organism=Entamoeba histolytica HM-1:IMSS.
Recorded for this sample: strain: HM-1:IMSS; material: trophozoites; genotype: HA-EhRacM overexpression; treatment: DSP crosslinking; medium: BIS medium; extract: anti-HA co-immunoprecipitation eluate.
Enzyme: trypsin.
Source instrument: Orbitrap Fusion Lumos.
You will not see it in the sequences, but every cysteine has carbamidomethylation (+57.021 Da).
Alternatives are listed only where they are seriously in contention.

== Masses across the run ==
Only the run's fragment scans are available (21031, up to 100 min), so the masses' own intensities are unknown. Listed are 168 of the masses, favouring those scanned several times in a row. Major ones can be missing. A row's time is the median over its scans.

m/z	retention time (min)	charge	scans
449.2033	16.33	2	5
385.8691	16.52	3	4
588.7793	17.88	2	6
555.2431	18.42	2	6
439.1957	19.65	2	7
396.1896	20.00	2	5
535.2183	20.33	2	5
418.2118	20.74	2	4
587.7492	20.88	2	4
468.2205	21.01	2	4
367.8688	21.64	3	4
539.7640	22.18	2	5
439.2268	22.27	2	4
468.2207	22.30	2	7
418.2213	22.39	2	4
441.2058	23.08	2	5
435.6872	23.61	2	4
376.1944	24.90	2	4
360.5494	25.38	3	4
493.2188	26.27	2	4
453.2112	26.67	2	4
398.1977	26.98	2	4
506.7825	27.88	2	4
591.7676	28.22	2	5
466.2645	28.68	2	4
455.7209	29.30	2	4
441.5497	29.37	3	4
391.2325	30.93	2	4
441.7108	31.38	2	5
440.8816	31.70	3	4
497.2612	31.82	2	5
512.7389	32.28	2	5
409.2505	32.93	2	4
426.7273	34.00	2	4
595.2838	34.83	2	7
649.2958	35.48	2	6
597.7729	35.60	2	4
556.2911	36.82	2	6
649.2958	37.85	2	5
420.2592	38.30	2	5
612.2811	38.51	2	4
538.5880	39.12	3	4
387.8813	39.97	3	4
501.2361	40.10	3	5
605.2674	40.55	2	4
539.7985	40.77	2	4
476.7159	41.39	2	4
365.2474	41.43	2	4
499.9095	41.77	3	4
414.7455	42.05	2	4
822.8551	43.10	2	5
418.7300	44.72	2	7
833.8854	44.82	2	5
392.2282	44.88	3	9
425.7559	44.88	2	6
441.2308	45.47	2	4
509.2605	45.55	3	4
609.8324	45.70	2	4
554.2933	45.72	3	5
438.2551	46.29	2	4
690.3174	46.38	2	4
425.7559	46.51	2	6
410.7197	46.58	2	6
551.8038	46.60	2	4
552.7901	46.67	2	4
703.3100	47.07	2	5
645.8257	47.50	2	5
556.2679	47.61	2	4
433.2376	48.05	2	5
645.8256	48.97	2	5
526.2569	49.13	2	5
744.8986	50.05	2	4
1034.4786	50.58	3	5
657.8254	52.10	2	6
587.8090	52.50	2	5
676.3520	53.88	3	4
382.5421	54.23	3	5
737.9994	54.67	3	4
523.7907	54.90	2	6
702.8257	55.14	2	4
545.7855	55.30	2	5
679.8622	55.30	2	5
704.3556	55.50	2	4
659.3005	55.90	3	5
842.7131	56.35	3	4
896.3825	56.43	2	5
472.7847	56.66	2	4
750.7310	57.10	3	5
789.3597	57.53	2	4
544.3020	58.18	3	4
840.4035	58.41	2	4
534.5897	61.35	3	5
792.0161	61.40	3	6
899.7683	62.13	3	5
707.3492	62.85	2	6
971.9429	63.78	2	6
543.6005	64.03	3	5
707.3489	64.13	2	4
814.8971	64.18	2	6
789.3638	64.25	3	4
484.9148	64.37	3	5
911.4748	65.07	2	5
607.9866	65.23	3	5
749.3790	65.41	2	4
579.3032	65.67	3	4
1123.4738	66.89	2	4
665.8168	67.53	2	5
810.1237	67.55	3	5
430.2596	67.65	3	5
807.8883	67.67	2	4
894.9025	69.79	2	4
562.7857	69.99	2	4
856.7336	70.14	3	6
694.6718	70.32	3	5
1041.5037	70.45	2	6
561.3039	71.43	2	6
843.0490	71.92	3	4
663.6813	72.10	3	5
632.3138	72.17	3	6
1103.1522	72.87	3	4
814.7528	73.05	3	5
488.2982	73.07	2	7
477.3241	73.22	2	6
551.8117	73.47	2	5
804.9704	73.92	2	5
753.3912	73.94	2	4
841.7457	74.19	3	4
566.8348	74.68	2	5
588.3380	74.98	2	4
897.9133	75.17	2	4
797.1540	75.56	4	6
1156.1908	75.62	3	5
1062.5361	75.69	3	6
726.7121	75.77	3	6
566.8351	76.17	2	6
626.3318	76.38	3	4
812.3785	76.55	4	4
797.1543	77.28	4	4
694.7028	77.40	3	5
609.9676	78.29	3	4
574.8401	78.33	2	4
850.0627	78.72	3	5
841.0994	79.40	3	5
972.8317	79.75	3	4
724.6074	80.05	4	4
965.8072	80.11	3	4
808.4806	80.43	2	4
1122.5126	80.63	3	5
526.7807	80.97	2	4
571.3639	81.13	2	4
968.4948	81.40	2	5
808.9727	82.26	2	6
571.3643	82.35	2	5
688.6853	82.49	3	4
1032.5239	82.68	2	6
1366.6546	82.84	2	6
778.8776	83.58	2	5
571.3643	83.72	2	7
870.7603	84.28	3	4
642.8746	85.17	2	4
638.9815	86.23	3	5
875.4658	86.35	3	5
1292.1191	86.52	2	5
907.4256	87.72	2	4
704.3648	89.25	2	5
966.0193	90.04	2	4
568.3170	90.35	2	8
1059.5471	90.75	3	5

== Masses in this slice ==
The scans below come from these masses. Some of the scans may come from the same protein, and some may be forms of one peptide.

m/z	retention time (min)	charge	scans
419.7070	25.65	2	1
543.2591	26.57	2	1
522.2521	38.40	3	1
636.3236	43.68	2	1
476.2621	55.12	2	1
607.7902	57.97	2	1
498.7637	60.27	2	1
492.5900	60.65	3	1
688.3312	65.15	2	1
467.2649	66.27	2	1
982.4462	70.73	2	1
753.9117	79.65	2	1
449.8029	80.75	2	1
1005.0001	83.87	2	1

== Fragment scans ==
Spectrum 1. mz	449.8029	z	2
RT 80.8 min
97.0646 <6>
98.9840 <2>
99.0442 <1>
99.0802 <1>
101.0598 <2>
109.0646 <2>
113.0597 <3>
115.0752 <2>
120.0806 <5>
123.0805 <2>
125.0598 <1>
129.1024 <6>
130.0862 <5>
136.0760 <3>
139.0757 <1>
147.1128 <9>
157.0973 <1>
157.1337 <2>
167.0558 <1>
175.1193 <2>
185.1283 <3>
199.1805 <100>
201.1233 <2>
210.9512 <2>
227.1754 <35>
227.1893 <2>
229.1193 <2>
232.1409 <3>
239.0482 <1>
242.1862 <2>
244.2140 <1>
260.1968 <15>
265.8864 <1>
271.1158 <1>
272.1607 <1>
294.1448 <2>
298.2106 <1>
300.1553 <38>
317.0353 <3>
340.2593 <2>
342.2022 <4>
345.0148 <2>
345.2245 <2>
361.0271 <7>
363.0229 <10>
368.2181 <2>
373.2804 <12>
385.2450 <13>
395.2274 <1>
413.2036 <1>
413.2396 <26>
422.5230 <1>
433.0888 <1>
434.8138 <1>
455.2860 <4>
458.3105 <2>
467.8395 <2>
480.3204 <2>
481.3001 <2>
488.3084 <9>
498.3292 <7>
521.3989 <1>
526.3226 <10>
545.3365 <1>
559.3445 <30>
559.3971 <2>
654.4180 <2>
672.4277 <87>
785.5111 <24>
Ion assignments: y1-H2O at 129.1024; y1-NH3 at 130.0862; y1 at 147.1128; internal LA-CO at 157.1337; internal LA at 185.1283; a2 at 199.1805; internal DL-CO at 201.1233; b2 at 227.1754; internal DL at 229.1193; y2-H2O at 242.1862; y2 at 260.1968; internal LLA at 298.2106; internal LAD at 300.1553; b3 at 340.2593; internal DLL at 342.2022; y3 at 373.2804; internal LLAD at 413.2396; y4 at 488.3084; a5 at 498.3292; b5 at 526.3226; y5 at 559.3445; y6-H2O at 654.4180; y6 at 672.4277; y7 at 785.5111
Top candidate: LLLADLLK (prob. 0.99)

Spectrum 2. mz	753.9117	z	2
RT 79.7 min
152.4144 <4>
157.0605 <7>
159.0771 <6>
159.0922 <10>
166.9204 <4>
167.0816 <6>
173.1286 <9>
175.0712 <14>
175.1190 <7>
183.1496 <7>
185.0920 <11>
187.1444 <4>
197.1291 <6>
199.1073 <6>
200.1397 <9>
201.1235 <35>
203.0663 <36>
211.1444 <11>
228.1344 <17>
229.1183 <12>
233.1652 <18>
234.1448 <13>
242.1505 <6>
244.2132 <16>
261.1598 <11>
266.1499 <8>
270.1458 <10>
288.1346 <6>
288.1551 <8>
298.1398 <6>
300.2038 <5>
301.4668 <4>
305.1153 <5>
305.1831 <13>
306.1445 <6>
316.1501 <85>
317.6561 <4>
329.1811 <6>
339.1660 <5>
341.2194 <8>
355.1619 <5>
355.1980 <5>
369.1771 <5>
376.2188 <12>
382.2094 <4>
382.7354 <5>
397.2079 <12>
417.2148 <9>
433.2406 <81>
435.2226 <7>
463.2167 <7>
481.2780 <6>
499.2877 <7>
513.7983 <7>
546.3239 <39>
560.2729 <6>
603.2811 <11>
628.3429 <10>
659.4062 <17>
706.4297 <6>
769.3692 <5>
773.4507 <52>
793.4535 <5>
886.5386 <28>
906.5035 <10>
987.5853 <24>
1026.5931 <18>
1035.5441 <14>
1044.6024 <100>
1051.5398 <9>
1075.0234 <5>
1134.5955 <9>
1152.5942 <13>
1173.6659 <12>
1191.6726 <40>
Ion assignments: internal GT at 159.0771; a2 at 175.0712; internal IN-CO at 200.1397; internal DL-CO at 201.1235; b2 at 203.0663; internal IN at 228.1344; internal DL at 229.1183; internal LF-CO at 233.1652; y2 at 234.1448; internal IGA at 242.1505; internal LF at 261.1598; internal FGT-H2O at 288.1346; a3 at 288.1551; b3-H2O at 298.1398; y3 at 305.1831; internal FGT at 306.1445; b3 at 316.1501; internal TIN at 329.1811; internal INL at 341.2194; y4 at 376.2188; y5 at 433.2406; a4 at 435.2226; b4 at 463.2167; y11-H2O++ at 513.7983; y6 at 546.3239; b6-H2O at 603.2811; y7 at 659.4062; y8 at 773.4507; y9 at 886.5386; y10 at 987.5853; y11-H2O at 1026.5931; y11 at 1044.6024; y12-H2O at 1173.6659; y12 at 1191.6726
Top candidate: SDLFGTINLIGAASK (prob. 0.99)

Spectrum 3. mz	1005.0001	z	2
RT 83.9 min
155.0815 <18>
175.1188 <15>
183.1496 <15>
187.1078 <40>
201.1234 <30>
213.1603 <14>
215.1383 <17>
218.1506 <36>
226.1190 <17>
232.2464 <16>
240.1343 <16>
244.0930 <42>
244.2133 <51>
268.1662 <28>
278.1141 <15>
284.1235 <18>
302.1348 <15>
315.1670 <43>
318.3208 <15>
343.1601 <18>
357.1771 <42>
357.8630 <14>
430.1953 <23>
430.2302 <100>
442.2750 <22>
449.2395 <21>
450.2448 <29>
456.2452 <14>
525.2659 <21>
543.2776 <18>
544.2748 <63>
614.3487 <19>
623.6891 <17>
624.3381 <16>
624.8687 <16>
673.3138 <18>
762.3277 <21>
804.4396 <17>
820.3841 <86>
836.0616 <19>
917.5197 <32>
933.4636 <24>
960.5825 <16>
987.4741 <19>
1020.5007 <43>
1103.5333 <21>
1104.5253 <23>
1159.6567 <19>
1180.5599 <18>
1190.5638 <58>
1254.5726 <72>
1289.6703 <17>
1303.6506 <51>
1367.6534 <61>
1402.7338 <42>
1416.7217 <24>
Ion assignments: b2 at 187.1078; y2-NH3 at 201.1234; y2 at 218.1506; internal DQ at 244.0930; b3-H2O at 268.1662; internal PDA at 284.1235; internal SVD at 302.1348; y3-H2O at 315.1670; internal VDQ at 343.1601; internal DQL at 357.1771; internal SVDQ at 430.1953; y4 at 430.2302; internal VDQL at 456.2452; y5 at 544.2748; b6-H2O at 624.3381; y6 at 673.3138; y7 at 820.3841; y8 at 933.4636; y9 at 1020.5007; y10-CH4SO at 1103.5333; y11-CH4SO at 1190.5638; y11 at 1254.5726; y12-CH4SO at 1303.6506; y12 at 1367.6534
Top candidate: VSVDQLLSM[+15.9949]SIFENPDAK (prob. 0.99)

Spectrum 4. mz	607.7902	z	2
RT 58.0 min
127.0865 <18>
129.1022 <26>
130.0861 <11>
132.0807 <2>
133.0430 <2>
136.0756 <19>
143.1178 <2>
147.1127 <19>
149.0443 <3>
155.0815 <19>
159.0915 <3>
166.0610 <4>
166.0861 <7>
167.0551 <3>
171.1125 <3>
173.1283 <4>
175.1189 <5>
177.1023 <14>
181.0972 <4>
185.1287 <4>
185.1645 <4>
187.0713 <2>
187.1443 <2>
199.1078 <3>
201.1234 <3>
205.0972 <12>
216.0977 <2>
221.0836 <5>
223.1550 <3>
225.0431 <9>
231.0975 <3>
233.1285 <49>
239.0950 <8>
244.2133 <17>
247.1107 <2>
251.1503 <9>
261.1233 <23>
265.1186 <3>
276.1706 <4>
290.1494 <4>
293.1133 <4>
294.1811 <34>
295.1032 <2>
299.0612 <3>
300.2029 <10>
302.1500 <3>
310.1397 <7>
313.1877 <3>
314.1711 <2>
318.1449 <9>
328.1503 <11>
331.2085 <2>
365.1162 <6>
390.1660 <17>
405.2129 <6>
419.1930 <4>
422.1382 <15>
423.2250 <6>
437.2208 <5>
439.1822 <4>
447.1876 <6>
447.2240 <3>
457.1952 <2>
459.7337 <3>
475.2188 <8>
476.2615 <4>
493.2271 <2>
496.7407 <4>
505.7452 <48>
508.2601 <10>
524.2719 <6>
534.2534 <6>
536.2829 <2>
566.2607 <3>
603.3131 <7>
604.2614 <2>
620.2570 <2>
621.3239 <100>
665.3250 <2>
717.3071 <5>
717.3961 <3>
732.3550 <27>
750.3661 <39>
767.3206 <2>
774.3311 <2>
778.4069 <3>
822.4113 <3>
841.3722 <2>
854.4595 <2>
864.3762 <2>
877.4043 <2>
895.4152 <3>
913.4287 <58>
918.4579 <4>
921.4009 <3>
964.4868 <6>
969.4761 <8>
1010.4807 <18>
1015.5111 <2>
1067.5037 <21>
Ion assignments: internal GP-CO at 127.0865; y1-H2O at 129.1022; y1-NH3 at 130.0861; immonium Y at 136.0756; y1 at 147.1127; internal GP at 155.0815; internal PT-CO at 171.1125; a2 at 177.1023; internal PT-H2O at 181.0972; internal PT at 199.1078; b2 at 205.0972; internal TE at 231.0975; internal PY-CO at 233.1285; internal PY at 261.1233; internal YE-CO at 265.1186; y2-H2O at 276.1706; internal YE at 293.1133; y2 at 294.1811; b3 at 302.1500; internal EPT-H2O at 310.1397; internal GPY at 318.1449; internal EPT at 328.1503; internal PYE at 390.1660; y3-H2O at 405.2129; y3 at 423.2250; internal GPYE at 447.1876; internal EPTE at 457.1952; internal PTEF at 475.2188; y8-H2O++ at 496.7407; y8++ at 505.7452; y4 at 524.2719; y9++ at 534.2534; y5-H2O at 603.3131; y5 at 621.3239; internal PYEPTE at 717.3071; y6-H2O at 732.3550; y6 at 750.3661; y7-H2O at 895.4152; y7 at 913.4287; b8 at 921.4009; y8 at 1010.4807; y9 at 1067.5037
Top candidate: FGPYEPTEFK (prob. 0.99)

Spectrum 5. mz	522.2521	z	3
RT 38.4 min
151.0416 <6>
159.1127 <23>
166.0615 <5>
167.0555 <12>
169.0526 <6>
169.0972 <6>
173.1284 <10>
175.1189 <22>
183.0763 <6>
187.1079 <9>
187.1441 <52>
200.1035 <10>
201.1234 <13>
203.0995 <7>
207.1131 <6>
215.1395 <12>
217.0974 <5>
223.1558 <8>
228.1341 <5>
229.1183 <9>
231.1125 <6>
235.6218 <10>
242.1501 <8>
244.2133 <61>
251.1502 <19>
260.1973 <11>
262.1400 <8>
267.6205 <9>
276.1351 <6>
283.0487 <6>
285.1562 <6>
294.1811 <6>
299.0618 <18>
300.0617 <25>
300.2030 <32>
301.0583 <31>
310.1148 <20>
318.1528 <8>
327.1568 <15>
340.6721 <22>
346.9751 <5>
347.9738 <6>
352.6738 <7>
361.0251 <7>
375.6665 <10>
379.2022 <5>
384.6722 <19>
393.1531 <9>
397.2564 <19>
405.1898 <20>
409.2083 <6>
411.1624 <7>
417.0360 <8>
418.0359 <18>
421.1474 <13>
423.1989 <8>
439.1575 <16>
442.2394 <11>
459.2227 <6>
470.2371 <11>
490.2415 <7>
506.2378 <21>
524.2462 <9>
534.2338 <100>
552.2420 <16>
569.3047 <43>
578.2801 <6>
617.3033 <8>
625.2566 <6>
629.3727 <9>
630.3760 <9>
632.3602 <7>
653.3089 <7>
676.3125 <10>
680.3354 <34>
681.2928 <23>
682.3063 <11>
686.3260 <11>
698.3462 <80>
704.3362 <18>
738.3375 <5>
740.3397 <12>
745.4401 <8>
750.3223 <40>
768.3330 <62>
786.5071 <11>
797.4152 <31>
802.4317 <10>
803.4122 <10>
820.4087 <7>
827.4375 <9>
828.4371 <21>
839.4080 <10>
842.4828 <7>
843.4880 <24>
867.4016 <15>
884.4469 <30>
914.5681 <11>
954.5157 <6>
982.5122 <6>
Ion assignments: b3++ at 203.0995; y2 at 260.1973; b4++ at 267.6205; y5++ at 285.1562; internal GDH at 310.1148; y6-H2O++ at 340.6721; b6-H2O++ at 375.6665; b6++ at 384.6722; y3 at 397.2564; b3 at 405.1898; internal GDHL at 423.1989; internal EGDH at 439.1575; b4-CH4SO at 470.2371; a4 at 506.2378; b4 at 534.2338; y5 at 569.3047; b5-CH4SO at 617.3033; y6-H2O at 680.3354; y6 at 698.3462; b6-CH4SO at 704.3362; a6 at 740.3397; b6-H2O at 750.3223; b6 at 768.3330; y7 at 797.4152; a7 at 839.4080; b7 at 867.4016; y8 at 884.4469
Top candidate: RTM[+15.9949]EFSVEGDHLK (prob. 0.99)

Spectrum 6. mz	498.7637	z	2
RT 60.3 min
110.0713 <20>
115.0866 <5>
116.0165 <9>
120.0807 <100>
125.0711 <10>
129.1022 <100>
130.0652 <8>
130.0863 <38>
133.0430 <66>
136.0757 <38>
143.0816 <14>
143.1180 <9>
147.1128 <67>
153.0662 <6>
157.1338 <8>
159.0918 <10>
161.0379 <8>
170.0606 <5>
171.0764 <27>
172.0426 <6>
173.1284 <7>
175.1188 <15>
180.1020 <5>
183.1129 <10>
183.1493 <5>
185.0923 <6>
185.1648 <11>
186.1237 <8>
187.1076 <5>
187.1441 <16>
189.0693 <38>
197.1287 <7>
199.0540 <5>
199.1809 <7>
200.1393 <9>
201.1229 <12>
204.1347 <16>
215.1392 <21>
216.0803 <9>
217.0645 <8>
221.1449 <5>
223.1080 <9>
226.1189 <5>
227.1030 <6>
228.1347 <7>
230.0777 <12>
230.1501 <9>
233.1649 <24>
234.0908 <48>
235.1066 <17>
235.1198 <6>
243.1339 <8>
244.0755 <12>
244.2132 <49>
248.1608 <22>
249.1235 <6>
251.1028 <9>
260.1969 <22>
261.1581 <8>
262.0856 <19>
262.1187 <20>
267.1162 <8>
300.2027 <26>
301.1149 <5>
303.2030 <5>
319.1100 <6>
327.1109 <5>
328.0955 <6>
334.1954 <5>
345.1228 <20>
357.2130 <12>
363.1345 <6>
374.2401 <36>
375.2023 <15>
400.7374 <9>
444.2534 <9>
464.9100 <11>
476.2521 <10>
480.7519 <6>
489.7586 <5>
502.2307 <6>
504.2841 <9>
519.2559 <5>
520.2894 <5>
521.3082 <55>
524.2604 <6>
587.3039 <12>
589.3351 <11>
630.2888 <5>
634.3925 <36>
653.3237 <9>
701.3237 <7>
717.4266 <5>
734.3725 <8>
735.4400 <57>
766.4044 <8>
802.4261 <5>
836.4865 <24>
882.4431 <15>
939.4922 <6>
Ion assignments: immonium F at 120.0807; y1-H2O at 129.1022; y1-NH3 at 130.0863; a1 at 133.0430; y1 at 147.1128; internal TL-CO at 187.1441; internal TL-H2O at 197.1287; internal NL-CO at 200.1393; internal TL at 215.1392; internal NL at 228.1347; a2 at 234.0908; b2-H2O at 244.0755; y2 at 260.1969; y4++ at 261.1581; b2 at 262.0856; internal FN at 262.1187; b3-H2O at 345.1228; y3-NH3 at 357.2130; b3 at 363.1345; y3 at 374.2401; internal LFN at 375.2023; internal TLFN at 476.2521; prec-H2O++ at 489.7586; y4-NH3 at 504.2841; y4 at 521.3082; y5 at 634.3925; y6-H2O at 717.4266; y6 at 735.4400; y7 at 836.4865
Top candidate: CTTLFNLK (prob. 0.99)

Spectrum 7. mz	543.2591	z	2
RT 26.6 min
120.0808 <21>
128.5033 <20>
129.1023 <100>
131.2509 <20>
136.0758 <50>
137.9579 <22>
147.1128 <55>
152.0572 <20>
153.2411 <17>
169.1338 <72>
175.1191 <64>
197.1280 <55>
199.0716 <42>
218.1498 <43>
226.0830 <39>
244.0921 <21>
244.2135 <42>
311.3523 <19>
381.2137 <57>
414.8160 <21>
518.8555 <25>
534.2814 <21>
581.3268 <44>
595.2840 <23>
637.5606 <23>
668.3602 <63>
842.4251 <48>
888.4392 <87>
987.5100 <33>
Ion assignments: y1-H2O at 129.1023; immonium Y at 136.0758; y1 at 147.1128; y2 at 218.1498; b2-H2O at 226.0830; b2 at 244.0921; y3 at 381.2137; y5 at 581.3268; y6 at 668.3602; y8 at 842.4251
Top candidate: ENSSSSLYAK (prob. 0.99)

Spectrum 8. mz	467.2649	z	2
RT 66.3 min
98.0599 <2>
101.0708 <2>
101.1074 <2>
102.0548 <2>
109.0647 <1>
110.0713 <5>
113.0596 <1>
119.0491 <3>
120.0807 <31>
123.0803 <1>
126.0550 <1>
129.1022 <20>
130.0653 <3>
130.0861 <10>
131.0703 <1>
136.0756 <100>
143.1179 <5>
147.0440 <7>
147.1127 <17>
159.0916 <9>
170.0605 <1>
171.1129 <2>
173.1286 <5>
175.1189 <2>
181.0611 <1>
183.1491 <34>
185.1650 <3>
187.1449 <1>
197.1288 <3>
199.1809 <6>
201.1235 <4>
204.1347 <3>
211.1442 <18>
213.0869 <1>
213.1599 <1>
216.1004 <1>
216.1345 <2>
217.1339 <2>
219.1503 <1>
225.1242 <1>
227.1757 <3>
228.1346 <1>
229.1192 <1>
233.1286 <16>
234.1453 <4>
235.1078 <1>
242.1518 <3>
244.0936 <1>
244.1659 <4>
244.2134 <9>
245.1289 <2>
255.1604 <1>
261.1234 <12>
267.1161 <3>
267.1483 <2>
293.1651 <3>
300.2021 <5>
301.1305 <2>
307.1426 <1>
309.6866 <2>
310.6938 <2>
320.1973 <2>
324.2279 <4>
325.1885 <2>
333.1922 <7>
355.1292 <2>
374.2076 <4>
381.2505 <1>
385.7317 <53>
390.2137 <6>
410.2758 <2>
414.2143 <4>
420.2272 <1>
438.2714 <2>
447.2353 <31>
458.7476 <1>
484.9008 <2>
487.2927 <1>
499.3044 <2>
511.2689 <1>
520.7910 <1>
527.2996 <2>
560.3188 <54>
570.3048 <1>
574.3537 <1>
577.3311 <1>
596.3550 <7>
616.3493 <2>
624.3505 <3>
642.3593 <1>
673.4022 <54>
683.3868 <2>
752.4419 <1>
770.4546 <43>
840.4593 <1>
Ion assignments: immonium K at 101.1074; y1-H2O at 129.1022; y1-NH3 at 130.0861; immonium Y at 136.0756; internal LG-CO at 143.1179; y1 at 147.1127; immonium W at 159.0916; internal LG at 171.1129; internal PL-CO at 183.1491; internal LL-CO at 199.1809; internal PL at 211.1442; internal LL at 227.1757; internal LGG at 228.1346; a2 at 233.1286; b2 at 261.1234; internal GGW at 301.1305; internal PLL at 324.2279; y2 at 333.1922; b3 at 374.2076; internal PLLG at 381.2505; y7++ at 385.7317; y3 at 390.2137; internal LGGW at 414.2143; internal PLLGG at 438.2714; y4 at 447.2353; prec-NH3++ at 458.7476; b4 at 487.2927; y5 at 560.3188; internal PLLGGW at 624.3505; y6 at 673.4022; y7 at 770.4546
Top candidate: YPLLGGWK (prob. 0.99)

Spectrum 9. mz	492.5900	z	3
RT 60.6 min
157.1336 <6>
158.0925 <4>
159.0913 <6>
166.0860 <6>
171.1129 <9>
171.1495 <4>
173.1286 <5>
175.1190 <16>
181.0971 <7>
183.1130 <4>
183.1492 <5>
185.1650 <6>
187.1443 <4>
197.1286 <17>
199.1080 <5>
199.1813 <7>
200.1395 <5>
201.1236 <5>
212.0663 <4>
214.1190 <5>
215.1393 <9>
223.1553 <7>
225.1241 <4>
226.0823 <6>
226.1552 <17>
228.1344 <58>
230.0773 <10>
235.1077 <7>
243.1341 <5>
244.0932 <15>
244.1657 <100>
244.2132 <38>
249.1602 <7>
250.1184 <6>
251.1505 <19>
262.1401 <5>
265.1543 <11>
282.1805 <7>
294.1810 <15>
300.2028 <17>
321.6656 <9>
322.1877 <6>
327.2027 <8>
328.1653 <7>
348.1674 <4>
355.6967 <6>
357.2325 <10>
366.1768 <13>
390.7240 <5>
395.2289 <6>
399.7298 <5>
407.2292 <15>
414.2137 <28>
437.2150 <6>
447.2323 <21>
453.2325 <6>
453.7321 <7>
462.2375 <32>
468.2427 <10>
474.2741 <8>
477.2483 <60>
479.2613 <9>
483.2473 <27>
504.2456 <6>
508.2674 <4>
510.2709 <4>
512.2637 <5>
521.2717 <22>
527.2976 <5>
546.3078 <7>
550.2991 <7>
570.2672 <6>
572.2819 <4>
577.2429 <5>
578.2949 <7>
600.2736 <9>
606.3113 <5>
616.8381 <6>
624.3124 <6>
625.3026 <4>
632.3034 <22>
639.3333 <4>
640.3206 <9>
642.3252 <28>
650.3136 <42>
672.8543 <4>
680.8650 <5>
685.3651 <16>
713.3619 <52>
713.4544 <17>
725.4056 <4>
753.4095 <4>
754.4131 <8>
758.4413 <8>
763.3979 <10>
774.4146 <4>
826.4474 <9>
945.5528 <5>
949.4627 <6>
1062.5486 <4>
Ion assignments: y2-H2O at 226.1552; y2 at 244.1657; a2 at 249.1602; b5++ at 321.6656; internal HID at 366.1768; y3 at 407.2292; b3 at 414.2137; internal HIDA at 437.2150; internal LHID at 479.2613; y4-NH3 at 504.2456; y4 at 521.2717; b4 at 527.2976; b5-H2O at 624.3124; y5-H2O at 632.3034; b5 at 642.3252; y5 at 650.3136; a6 at 685.3651; b6 at 713.3619; y6 at 763.3979; b7 at 826.4474; y8 at 949.4627; y9 at 1062.5486
Top candidate: YLHIDALENYPK (prob. 0.99)

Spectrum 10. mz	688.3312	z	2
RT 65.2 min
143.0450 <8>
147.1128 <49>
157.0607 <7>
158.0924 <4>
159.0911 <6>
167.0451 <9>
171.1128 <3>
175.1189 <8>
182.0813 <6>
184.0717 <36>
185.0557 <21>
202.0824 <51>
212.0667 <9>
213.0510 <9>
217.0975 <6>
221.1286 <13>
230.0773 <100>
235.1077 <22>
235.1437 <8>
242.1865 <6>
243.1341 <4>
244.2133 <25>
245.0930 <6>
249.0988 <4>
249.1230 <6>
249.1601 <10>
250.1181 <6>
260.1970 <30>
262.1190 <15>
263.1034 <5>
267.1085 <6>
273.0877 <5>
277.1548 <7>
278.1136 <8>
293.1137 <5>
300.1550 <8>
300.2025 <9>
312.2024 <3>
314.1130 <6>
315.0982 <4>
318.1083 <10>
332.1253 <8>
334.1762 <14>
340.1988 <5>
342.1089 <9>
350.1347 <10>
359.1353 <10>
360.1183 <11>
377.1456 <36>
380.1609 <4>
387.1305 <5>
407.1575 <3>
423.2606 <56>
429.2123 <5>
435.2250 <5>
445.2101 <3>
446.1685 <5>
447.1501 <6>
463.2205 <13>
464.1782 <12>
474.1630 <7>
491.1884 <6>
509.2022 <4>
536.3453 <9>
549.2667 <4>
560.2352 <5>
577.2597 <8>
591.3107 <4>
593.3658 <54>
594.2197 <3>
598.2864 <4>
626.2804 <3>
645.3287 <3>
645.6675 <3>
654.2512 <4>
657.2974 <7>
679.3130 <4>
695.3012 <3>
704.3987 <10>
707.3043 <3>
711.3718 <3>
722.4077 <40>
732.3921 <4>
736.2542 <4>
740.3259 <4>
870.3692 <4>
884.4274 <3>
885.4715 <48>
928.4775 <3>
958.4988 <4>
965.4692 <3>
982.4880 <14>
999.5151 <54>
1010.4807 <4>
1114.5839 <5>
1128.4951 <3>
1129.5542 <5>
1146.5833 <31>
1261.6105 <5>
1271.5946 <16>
Ion assignments: y1 at 147.1128; internal GI at 171.1128; a2 at 202.0824; b2-H2O at 212.0667; b2-NH3 at 213.0510; b2 at 230.0773; internal DF-CO at 235.1077; y2-H2O at 242.1865; internal IY-CO at 249.1601; internal NY-CO at 250.1181; y2 at 260.1970; internal FN at 262.1190; internal DF at 263.1034; internal IY at 277.1548; internal NY at 278.1136; internal YE at 293.1137; internal EGI at 300.1550; internal YEG-H2O at 332.1253; internal GIY at 334.1762; internal YEG at 350.1347; b3-H2O at 359.1353; b3-NH3 at 360.1183; b3 at 377.1456; internal NYE at 407.1575; y3 at 423.2606; internal YEGI at 463.2205; internal NYEG at 464.1782; b4-NH3 at 474.1630; b4 at 491.1884; y4 at 536.3453; y5 at 593.3658; b5 at 654.2512; y6-H2O at 704.3987; y6 at 722.4077; y7 at 885.4715; y8-NH3 at 982.4880; y8 at 999.5151; y9-NH3 at 1129.5542; y9 at 1146.5833; y10 at 1261.6105
Top candidate: NDFNYEGIYLK (prob. 0.99)

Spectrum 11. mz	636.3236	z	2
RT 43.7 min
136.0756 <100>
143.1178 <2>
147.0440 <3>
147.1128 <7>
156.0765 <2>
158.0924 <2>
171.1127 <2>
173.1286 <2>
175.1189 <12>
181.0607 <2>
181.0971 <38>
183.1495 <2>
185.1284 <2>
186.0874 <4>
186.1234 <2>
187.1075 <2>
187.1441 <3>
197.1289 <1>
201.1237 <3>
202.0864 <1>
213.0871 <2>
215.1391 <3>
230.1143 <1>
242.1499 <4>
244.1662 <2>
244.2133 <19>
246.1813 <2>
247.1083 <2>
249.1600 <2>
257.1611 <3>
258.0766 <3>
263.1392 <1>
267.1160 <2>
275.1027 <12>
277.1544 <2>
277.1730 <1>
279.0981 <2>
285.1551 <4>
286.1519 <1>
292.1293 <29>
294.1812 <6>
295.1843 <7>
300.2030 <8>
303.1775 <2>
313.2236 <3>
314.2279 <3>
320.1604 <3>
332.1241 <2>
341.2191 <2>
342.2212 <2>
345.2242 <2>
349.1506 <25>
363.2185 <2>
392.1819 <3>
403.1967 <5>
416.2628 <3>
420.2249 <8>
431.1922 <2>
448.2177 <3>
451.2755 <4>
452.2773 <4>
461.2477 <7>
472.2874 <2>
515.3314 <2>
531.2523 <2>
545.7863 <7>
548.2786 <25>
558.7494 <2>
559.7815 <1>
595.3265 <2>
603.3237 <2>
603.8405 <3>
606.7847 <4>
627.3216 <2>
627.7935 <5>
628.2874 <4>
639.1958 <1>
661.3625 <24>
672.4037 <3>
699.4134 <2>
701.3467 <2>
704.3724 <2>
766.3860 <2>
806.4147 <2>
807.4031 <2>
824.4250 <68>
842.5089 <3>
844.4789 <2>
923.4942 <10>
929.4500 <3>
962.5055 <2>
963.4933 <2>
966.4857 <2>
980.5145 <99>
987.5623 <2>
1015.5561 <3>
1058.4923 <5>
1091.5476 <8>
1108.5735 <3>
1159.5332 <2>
Ion assignments: immonium Y at 136.0756; y1-NH3 at 158.0924; internal LS-CO at 173.1286; y1 at 175.1189; internal QG at 186.0874; internal LS at 201.1237; internal TQ at 230.1143; internal YL-CO at 249.1600; internal VY at 263.1392; b2-NH3 at 275.1027; internal YL at 277.1544; internal QGV at 285.1551; y2-NH3 at 286.1519; b2 at 292.1293; y2 at 303.1775; internal GVY at 320.1604; b3-NH3 at 332.1241; b3 at 349.1506; a4 at 420.2249; b4-NH3 at 431.1922; b4 at 448.2177; y4 at 461.2477; y5-NH3 at 531.2523; y10-H2O++ at 545.7863; y5 at 548.2786; prec-H2O++ at 627.3216; y6 at 661.3625; y7-H2O at 806.4147; y7-NH3 at 807.4031; y7 at 824.4250; y8 at 923.4942; y9-H2O at 962.5055; y9-NH3 at 963.4933; y9 at 980.5145; y10-NH3 at 1091.5476; y10 at 1108.5735
Top candidate: YQGVYLSGTQR (prob. 0.99)

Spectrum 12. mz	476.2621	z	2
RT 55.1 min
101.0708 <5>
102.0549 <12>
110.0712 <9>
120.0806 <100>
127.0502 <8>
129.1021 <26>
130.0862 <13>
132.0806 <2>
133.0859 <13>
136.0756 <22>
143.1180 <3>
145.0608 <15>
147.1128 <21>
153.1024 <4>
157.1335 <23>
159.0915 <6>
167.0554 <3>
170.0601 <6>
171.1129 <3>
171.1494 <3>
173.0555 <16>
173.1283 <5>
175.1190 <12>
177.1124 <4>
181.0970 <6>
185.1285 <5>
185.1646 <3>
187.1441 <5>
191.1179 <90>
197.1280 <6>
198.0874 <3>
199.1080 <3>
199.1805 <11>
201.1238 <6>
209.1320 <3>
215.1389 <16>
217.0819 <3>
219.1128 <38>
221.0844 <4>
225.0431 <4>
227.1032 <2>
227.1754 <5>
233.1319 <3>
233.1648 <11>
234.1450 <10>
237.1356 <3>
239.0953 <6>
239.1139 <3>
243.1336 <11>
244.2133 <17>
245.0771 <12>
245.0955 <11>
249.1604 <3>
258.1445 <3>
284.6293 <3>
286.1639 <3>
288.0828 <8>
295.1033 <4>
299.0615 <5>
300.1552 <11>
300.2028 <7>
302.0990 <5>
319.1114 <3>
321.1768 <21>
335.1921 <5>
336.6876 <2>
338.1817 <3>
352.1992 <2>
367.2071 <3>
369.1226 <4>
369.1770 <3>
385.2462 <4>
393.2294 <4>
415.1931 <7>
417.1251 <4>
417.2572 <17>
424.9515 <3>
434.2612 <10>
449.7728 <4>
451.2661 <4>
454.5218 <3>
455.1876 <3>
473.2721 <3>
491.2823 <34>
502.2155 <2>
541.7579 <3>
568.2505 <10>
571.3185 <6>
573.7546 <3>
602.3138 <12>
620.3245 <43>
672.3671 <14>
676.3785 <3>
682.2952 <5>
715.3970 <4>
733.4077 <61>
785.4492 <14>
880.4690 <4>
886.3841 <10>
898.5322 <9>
Ion assignments: immonium E at 102.0549; immonium F at 120.0806; y1-H2O at 129.1021; y1-NH3 at 130.0862; internal GL-CO at 143.1180; y1 at 147.1128; internal GL at 171.1129; internal LS-CO at 173.1283; a2 at 191.1179; internal LS at 201.1238; internal LE-CO at 215.1389; b2 at 219.1128; y2 at 234.1450; internal LE at 243.1336; internal GLS at 258.1445; internal LEG at 300.1552; y3 at 321.1768; y7++ at 367.2071; y4 at 434.2612; y5-H2O at 473.2721; y5 at 491.2823; y6-H2O at 602.3138; y6 at 620.3245; y7-H2O at 715.3970; y7 at 733.4077; y8 at 880.4690
Top candidate: AFLEGLSSK (prob. 0.99)

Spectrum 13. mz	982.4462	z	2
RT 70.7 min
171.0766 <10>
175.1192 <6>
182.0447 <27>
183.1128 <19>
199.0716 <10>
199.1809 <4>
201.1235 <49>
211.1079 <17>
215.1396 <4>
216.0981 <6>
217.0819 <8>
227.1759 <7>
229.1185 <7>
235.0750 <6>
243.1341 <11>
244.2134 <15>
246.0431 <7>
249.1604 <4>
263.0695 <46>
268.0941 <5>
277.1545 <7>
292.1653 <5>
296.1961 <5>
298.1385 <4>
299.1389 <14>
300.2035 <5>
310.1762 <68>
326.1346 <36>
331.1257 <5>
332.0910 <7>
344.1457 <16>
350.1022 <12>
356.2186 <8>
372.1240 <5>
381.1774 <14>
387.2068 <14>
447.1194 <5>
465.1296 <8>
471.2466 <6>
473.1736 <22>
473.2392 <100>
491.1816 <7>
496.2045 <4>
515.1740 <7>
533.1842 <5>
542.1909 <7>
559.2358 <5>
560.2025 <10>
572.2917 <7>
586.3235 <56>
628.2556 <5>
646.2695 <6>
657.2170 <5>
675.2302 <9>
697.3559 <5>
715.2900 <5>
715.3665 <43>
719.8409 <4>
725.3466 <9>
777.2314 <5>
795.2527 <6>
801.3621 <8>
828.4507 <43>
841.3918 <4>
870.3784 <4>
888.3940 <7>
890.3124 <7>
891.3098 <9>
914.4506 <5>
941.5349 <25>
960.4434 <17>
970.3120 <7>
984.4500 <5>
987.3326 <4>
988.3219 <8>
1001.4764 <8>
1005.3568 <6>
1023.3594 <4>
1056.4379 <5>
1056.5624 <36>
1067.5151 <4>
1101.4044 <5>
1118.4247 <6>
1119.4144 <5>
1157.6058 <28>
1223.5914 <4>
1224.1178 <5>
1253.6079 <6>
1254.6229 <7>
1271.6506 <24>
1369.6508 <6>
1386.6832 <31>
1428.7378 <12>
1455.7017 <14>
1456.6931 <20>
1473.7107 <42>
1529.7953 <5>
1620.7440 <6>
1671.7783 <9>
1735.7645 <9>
Ion assignments: internal TD-H2O at 199.0716; internal IL-CO at 199.1809; a2 at 201.1235; b2-H2O at 211.1079; internal LE-CO at 215.1396; internal NT at 216.0981; internal TD at 217.0819; internal IL at 227.1759; b2 at 229.1185; internal M[+15.9949]S at 235.0750; internal LE at 243.1341; internal IY-CO at 249.1604; internal DM[+15.9949] at 263.0695; internal IY at 277.1545; y2-H2O at 292.1653; y2 at 310.1762; b3-H2O at 326.1346; internal DNT at 331.1257; internal DM[+15.9949]S-H2O at 332.0910; b3 at 344.1457; internal DM[+15.9949]S at 350.1022; internal ILE at 356.2186; internal DM[+15.9949]SD at 465.1296; internal DILE at 471.2466; b4-H2O at 473.1736; y3 at 473.2392; b4 at 491.1816; b5-H2O at 560.2025; y4 at 586.3235; b6-H2O at 675.2302; y5-H2O at 697.3559; y5 at 715.3665; y6 at 828.4507; b8-H2O at 890.3124; b8-NH3 at 891.3098; y7 at 941.5349; b9 at 1023.3594; y8 at 1056.5624; b10-H2O at 1118.4247; b10-NH3 at 1119.4144; y9 at 1157.6058; y10-NH3 at 1254.6229; y10 at 1271.6506; y11-NH3 at 1369.6508; y11 at 1386.6832; y12-H2O at 1455.7017; y12-NH3 at 1456.6931; y12 at 1473.7107; y13 at 1620.7440; y14-CH4SO at 1671.7783; y14 at 1735.7645
Top candidate: EVDM[+15.9949]SDNTDILEIYYK (prob. 0.99)

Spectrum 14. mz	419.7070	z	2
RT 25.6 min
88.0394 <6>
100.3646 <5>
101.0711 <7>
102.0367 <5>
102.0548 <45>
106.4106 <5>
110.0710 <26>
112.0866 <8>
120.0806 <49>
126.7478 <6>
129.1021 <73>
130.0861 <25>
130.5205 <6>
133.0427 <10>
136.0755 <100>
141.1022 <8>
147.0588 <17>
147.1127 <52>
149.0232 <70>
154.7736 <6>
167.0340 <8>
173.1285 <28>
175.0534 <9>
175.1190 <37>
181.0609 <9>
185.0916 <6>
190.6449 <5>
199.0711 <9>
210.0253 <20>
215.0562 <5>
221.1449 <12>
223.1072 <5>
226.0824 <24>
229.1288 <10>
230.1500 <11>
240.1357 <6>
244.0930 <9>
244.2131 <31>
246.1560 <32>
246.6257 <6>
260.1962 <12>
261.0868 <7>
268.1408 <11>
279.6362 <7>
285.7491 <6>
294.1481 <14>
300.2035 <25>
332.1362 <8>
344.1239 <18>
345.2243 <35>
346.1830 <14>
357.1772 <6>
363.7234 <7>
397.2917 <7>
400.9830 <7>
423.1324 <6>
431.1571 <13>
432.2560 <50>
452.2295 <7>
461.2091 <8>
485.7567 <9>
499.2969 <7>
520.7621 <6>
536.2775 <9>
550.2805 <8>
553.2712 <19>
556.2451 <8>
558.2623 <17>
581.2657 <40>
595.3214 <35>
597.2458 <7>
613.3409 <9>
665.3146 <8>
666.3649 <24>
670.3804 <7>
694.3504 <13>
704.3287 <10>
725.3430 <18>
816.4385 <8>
Ion assignments: a1 at 102.0548; immonium R-NH3 at 112.0866; immonium Y at 136.0755; y1 at 175.1190; b2-H2O at 226.0824; y2-NH3 at 229.1288; b2 at 244.0930; y2 at 246.1560; y3 at 345.2243; y6-H2O++ at 346.1830; y4 at 432.2560; y5 at 595.3214
Top candidate: ENYSVAR (prob. 0.98)

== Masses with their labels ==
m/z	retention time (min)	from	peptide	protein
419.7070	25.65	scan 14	ENYSVAR	Actin, putative (C4LZS8)
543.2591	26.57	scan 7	ENSSSSLYAK	Iron-sulfur flavoprotein, putative (C4M023)
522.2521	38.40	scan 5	RTM[+15.9949]EFSVEGDHLK	Dolichyl-diphosphooligosaccharide--protein glycosyltransferase subunit 1 (C4LYH0)
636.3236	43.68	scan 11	YQGVYLSGTQR	Iron-sulfur flavoprotein, putative (C4M023)
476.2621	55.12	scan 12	AFLEGLSSK	Iron-sulfur flavoprotein, putative (C4M023)
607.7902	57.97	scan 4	FGPYEPTEFK	Dolichyl-diphosphooligosaccharide--protein glycosyltransferase subunit 1 (C4LYH0)
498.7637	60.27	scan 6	CTTLFNLK	Dolichyl-diphosphooligosaccharide--protein glycosyltransferase subunit 1 (C4LYH0)
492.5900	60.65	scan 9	YLHIDALENYPK	Dolichyl-diphosphooligosaccharide--protein glycosyltransferase subunit 1 (C4LYH0)
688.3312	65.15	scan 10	NDFNYEGIYLK	Dolichyl-diphosphooligosaccharide--protein glycosyltransferase subunit 1 (C4LYH0)
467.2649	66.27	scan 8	YPLLGGWK	Dolichyl-diphosphooligosaccharide--protein glycosyltransferase subunit 1 (C4LYH0)
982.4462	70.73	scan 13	EVDM[+15.9949]SDNTDILEIYYK	Dolichyl-diphosphooligosaccharide--protein glycosyltransferase subunit 1 (C4LYH0)
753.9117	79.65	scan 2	SDLFGTINLIGAASK	Actin, putative (C4LZS8)
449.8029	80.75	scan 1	LLLADLLK	Rho guanine nucleotide exchange factor, putative (C4M3L4)
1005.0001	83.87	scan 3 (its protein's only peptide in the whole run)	VSVDQLLSM[+15.9949]SIFENPDAK	Protein kinase domain containing protein (C4M7F3) (rests on one peptide)

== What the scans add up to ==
- Scans 2 and 14: 2 peptides of Actin, putative (EHI_039070, C4LZS8). These scans cover residues 202-208 and 270-284 of its 360 residues.
- Scans 4, 5, 6, 8, 9, 10 and 13: 7 peptides of Dolichyl-diphosphooligosaccharide--protein glycosyltransferase subunit 1 (EHI_093790, C4LYH0). These scans cover residues 35-47, 104-115, 140-147, 168-177, 229-239, 281-288 and 375-390 of its 423 residues.
- Scans 7, 11 and 12: 3 peptides of Iron-sulfur flavoprotein, putative (EHI_134740, C4M023). These scans cover residues 14-32 and 161-171 of its 194 residues.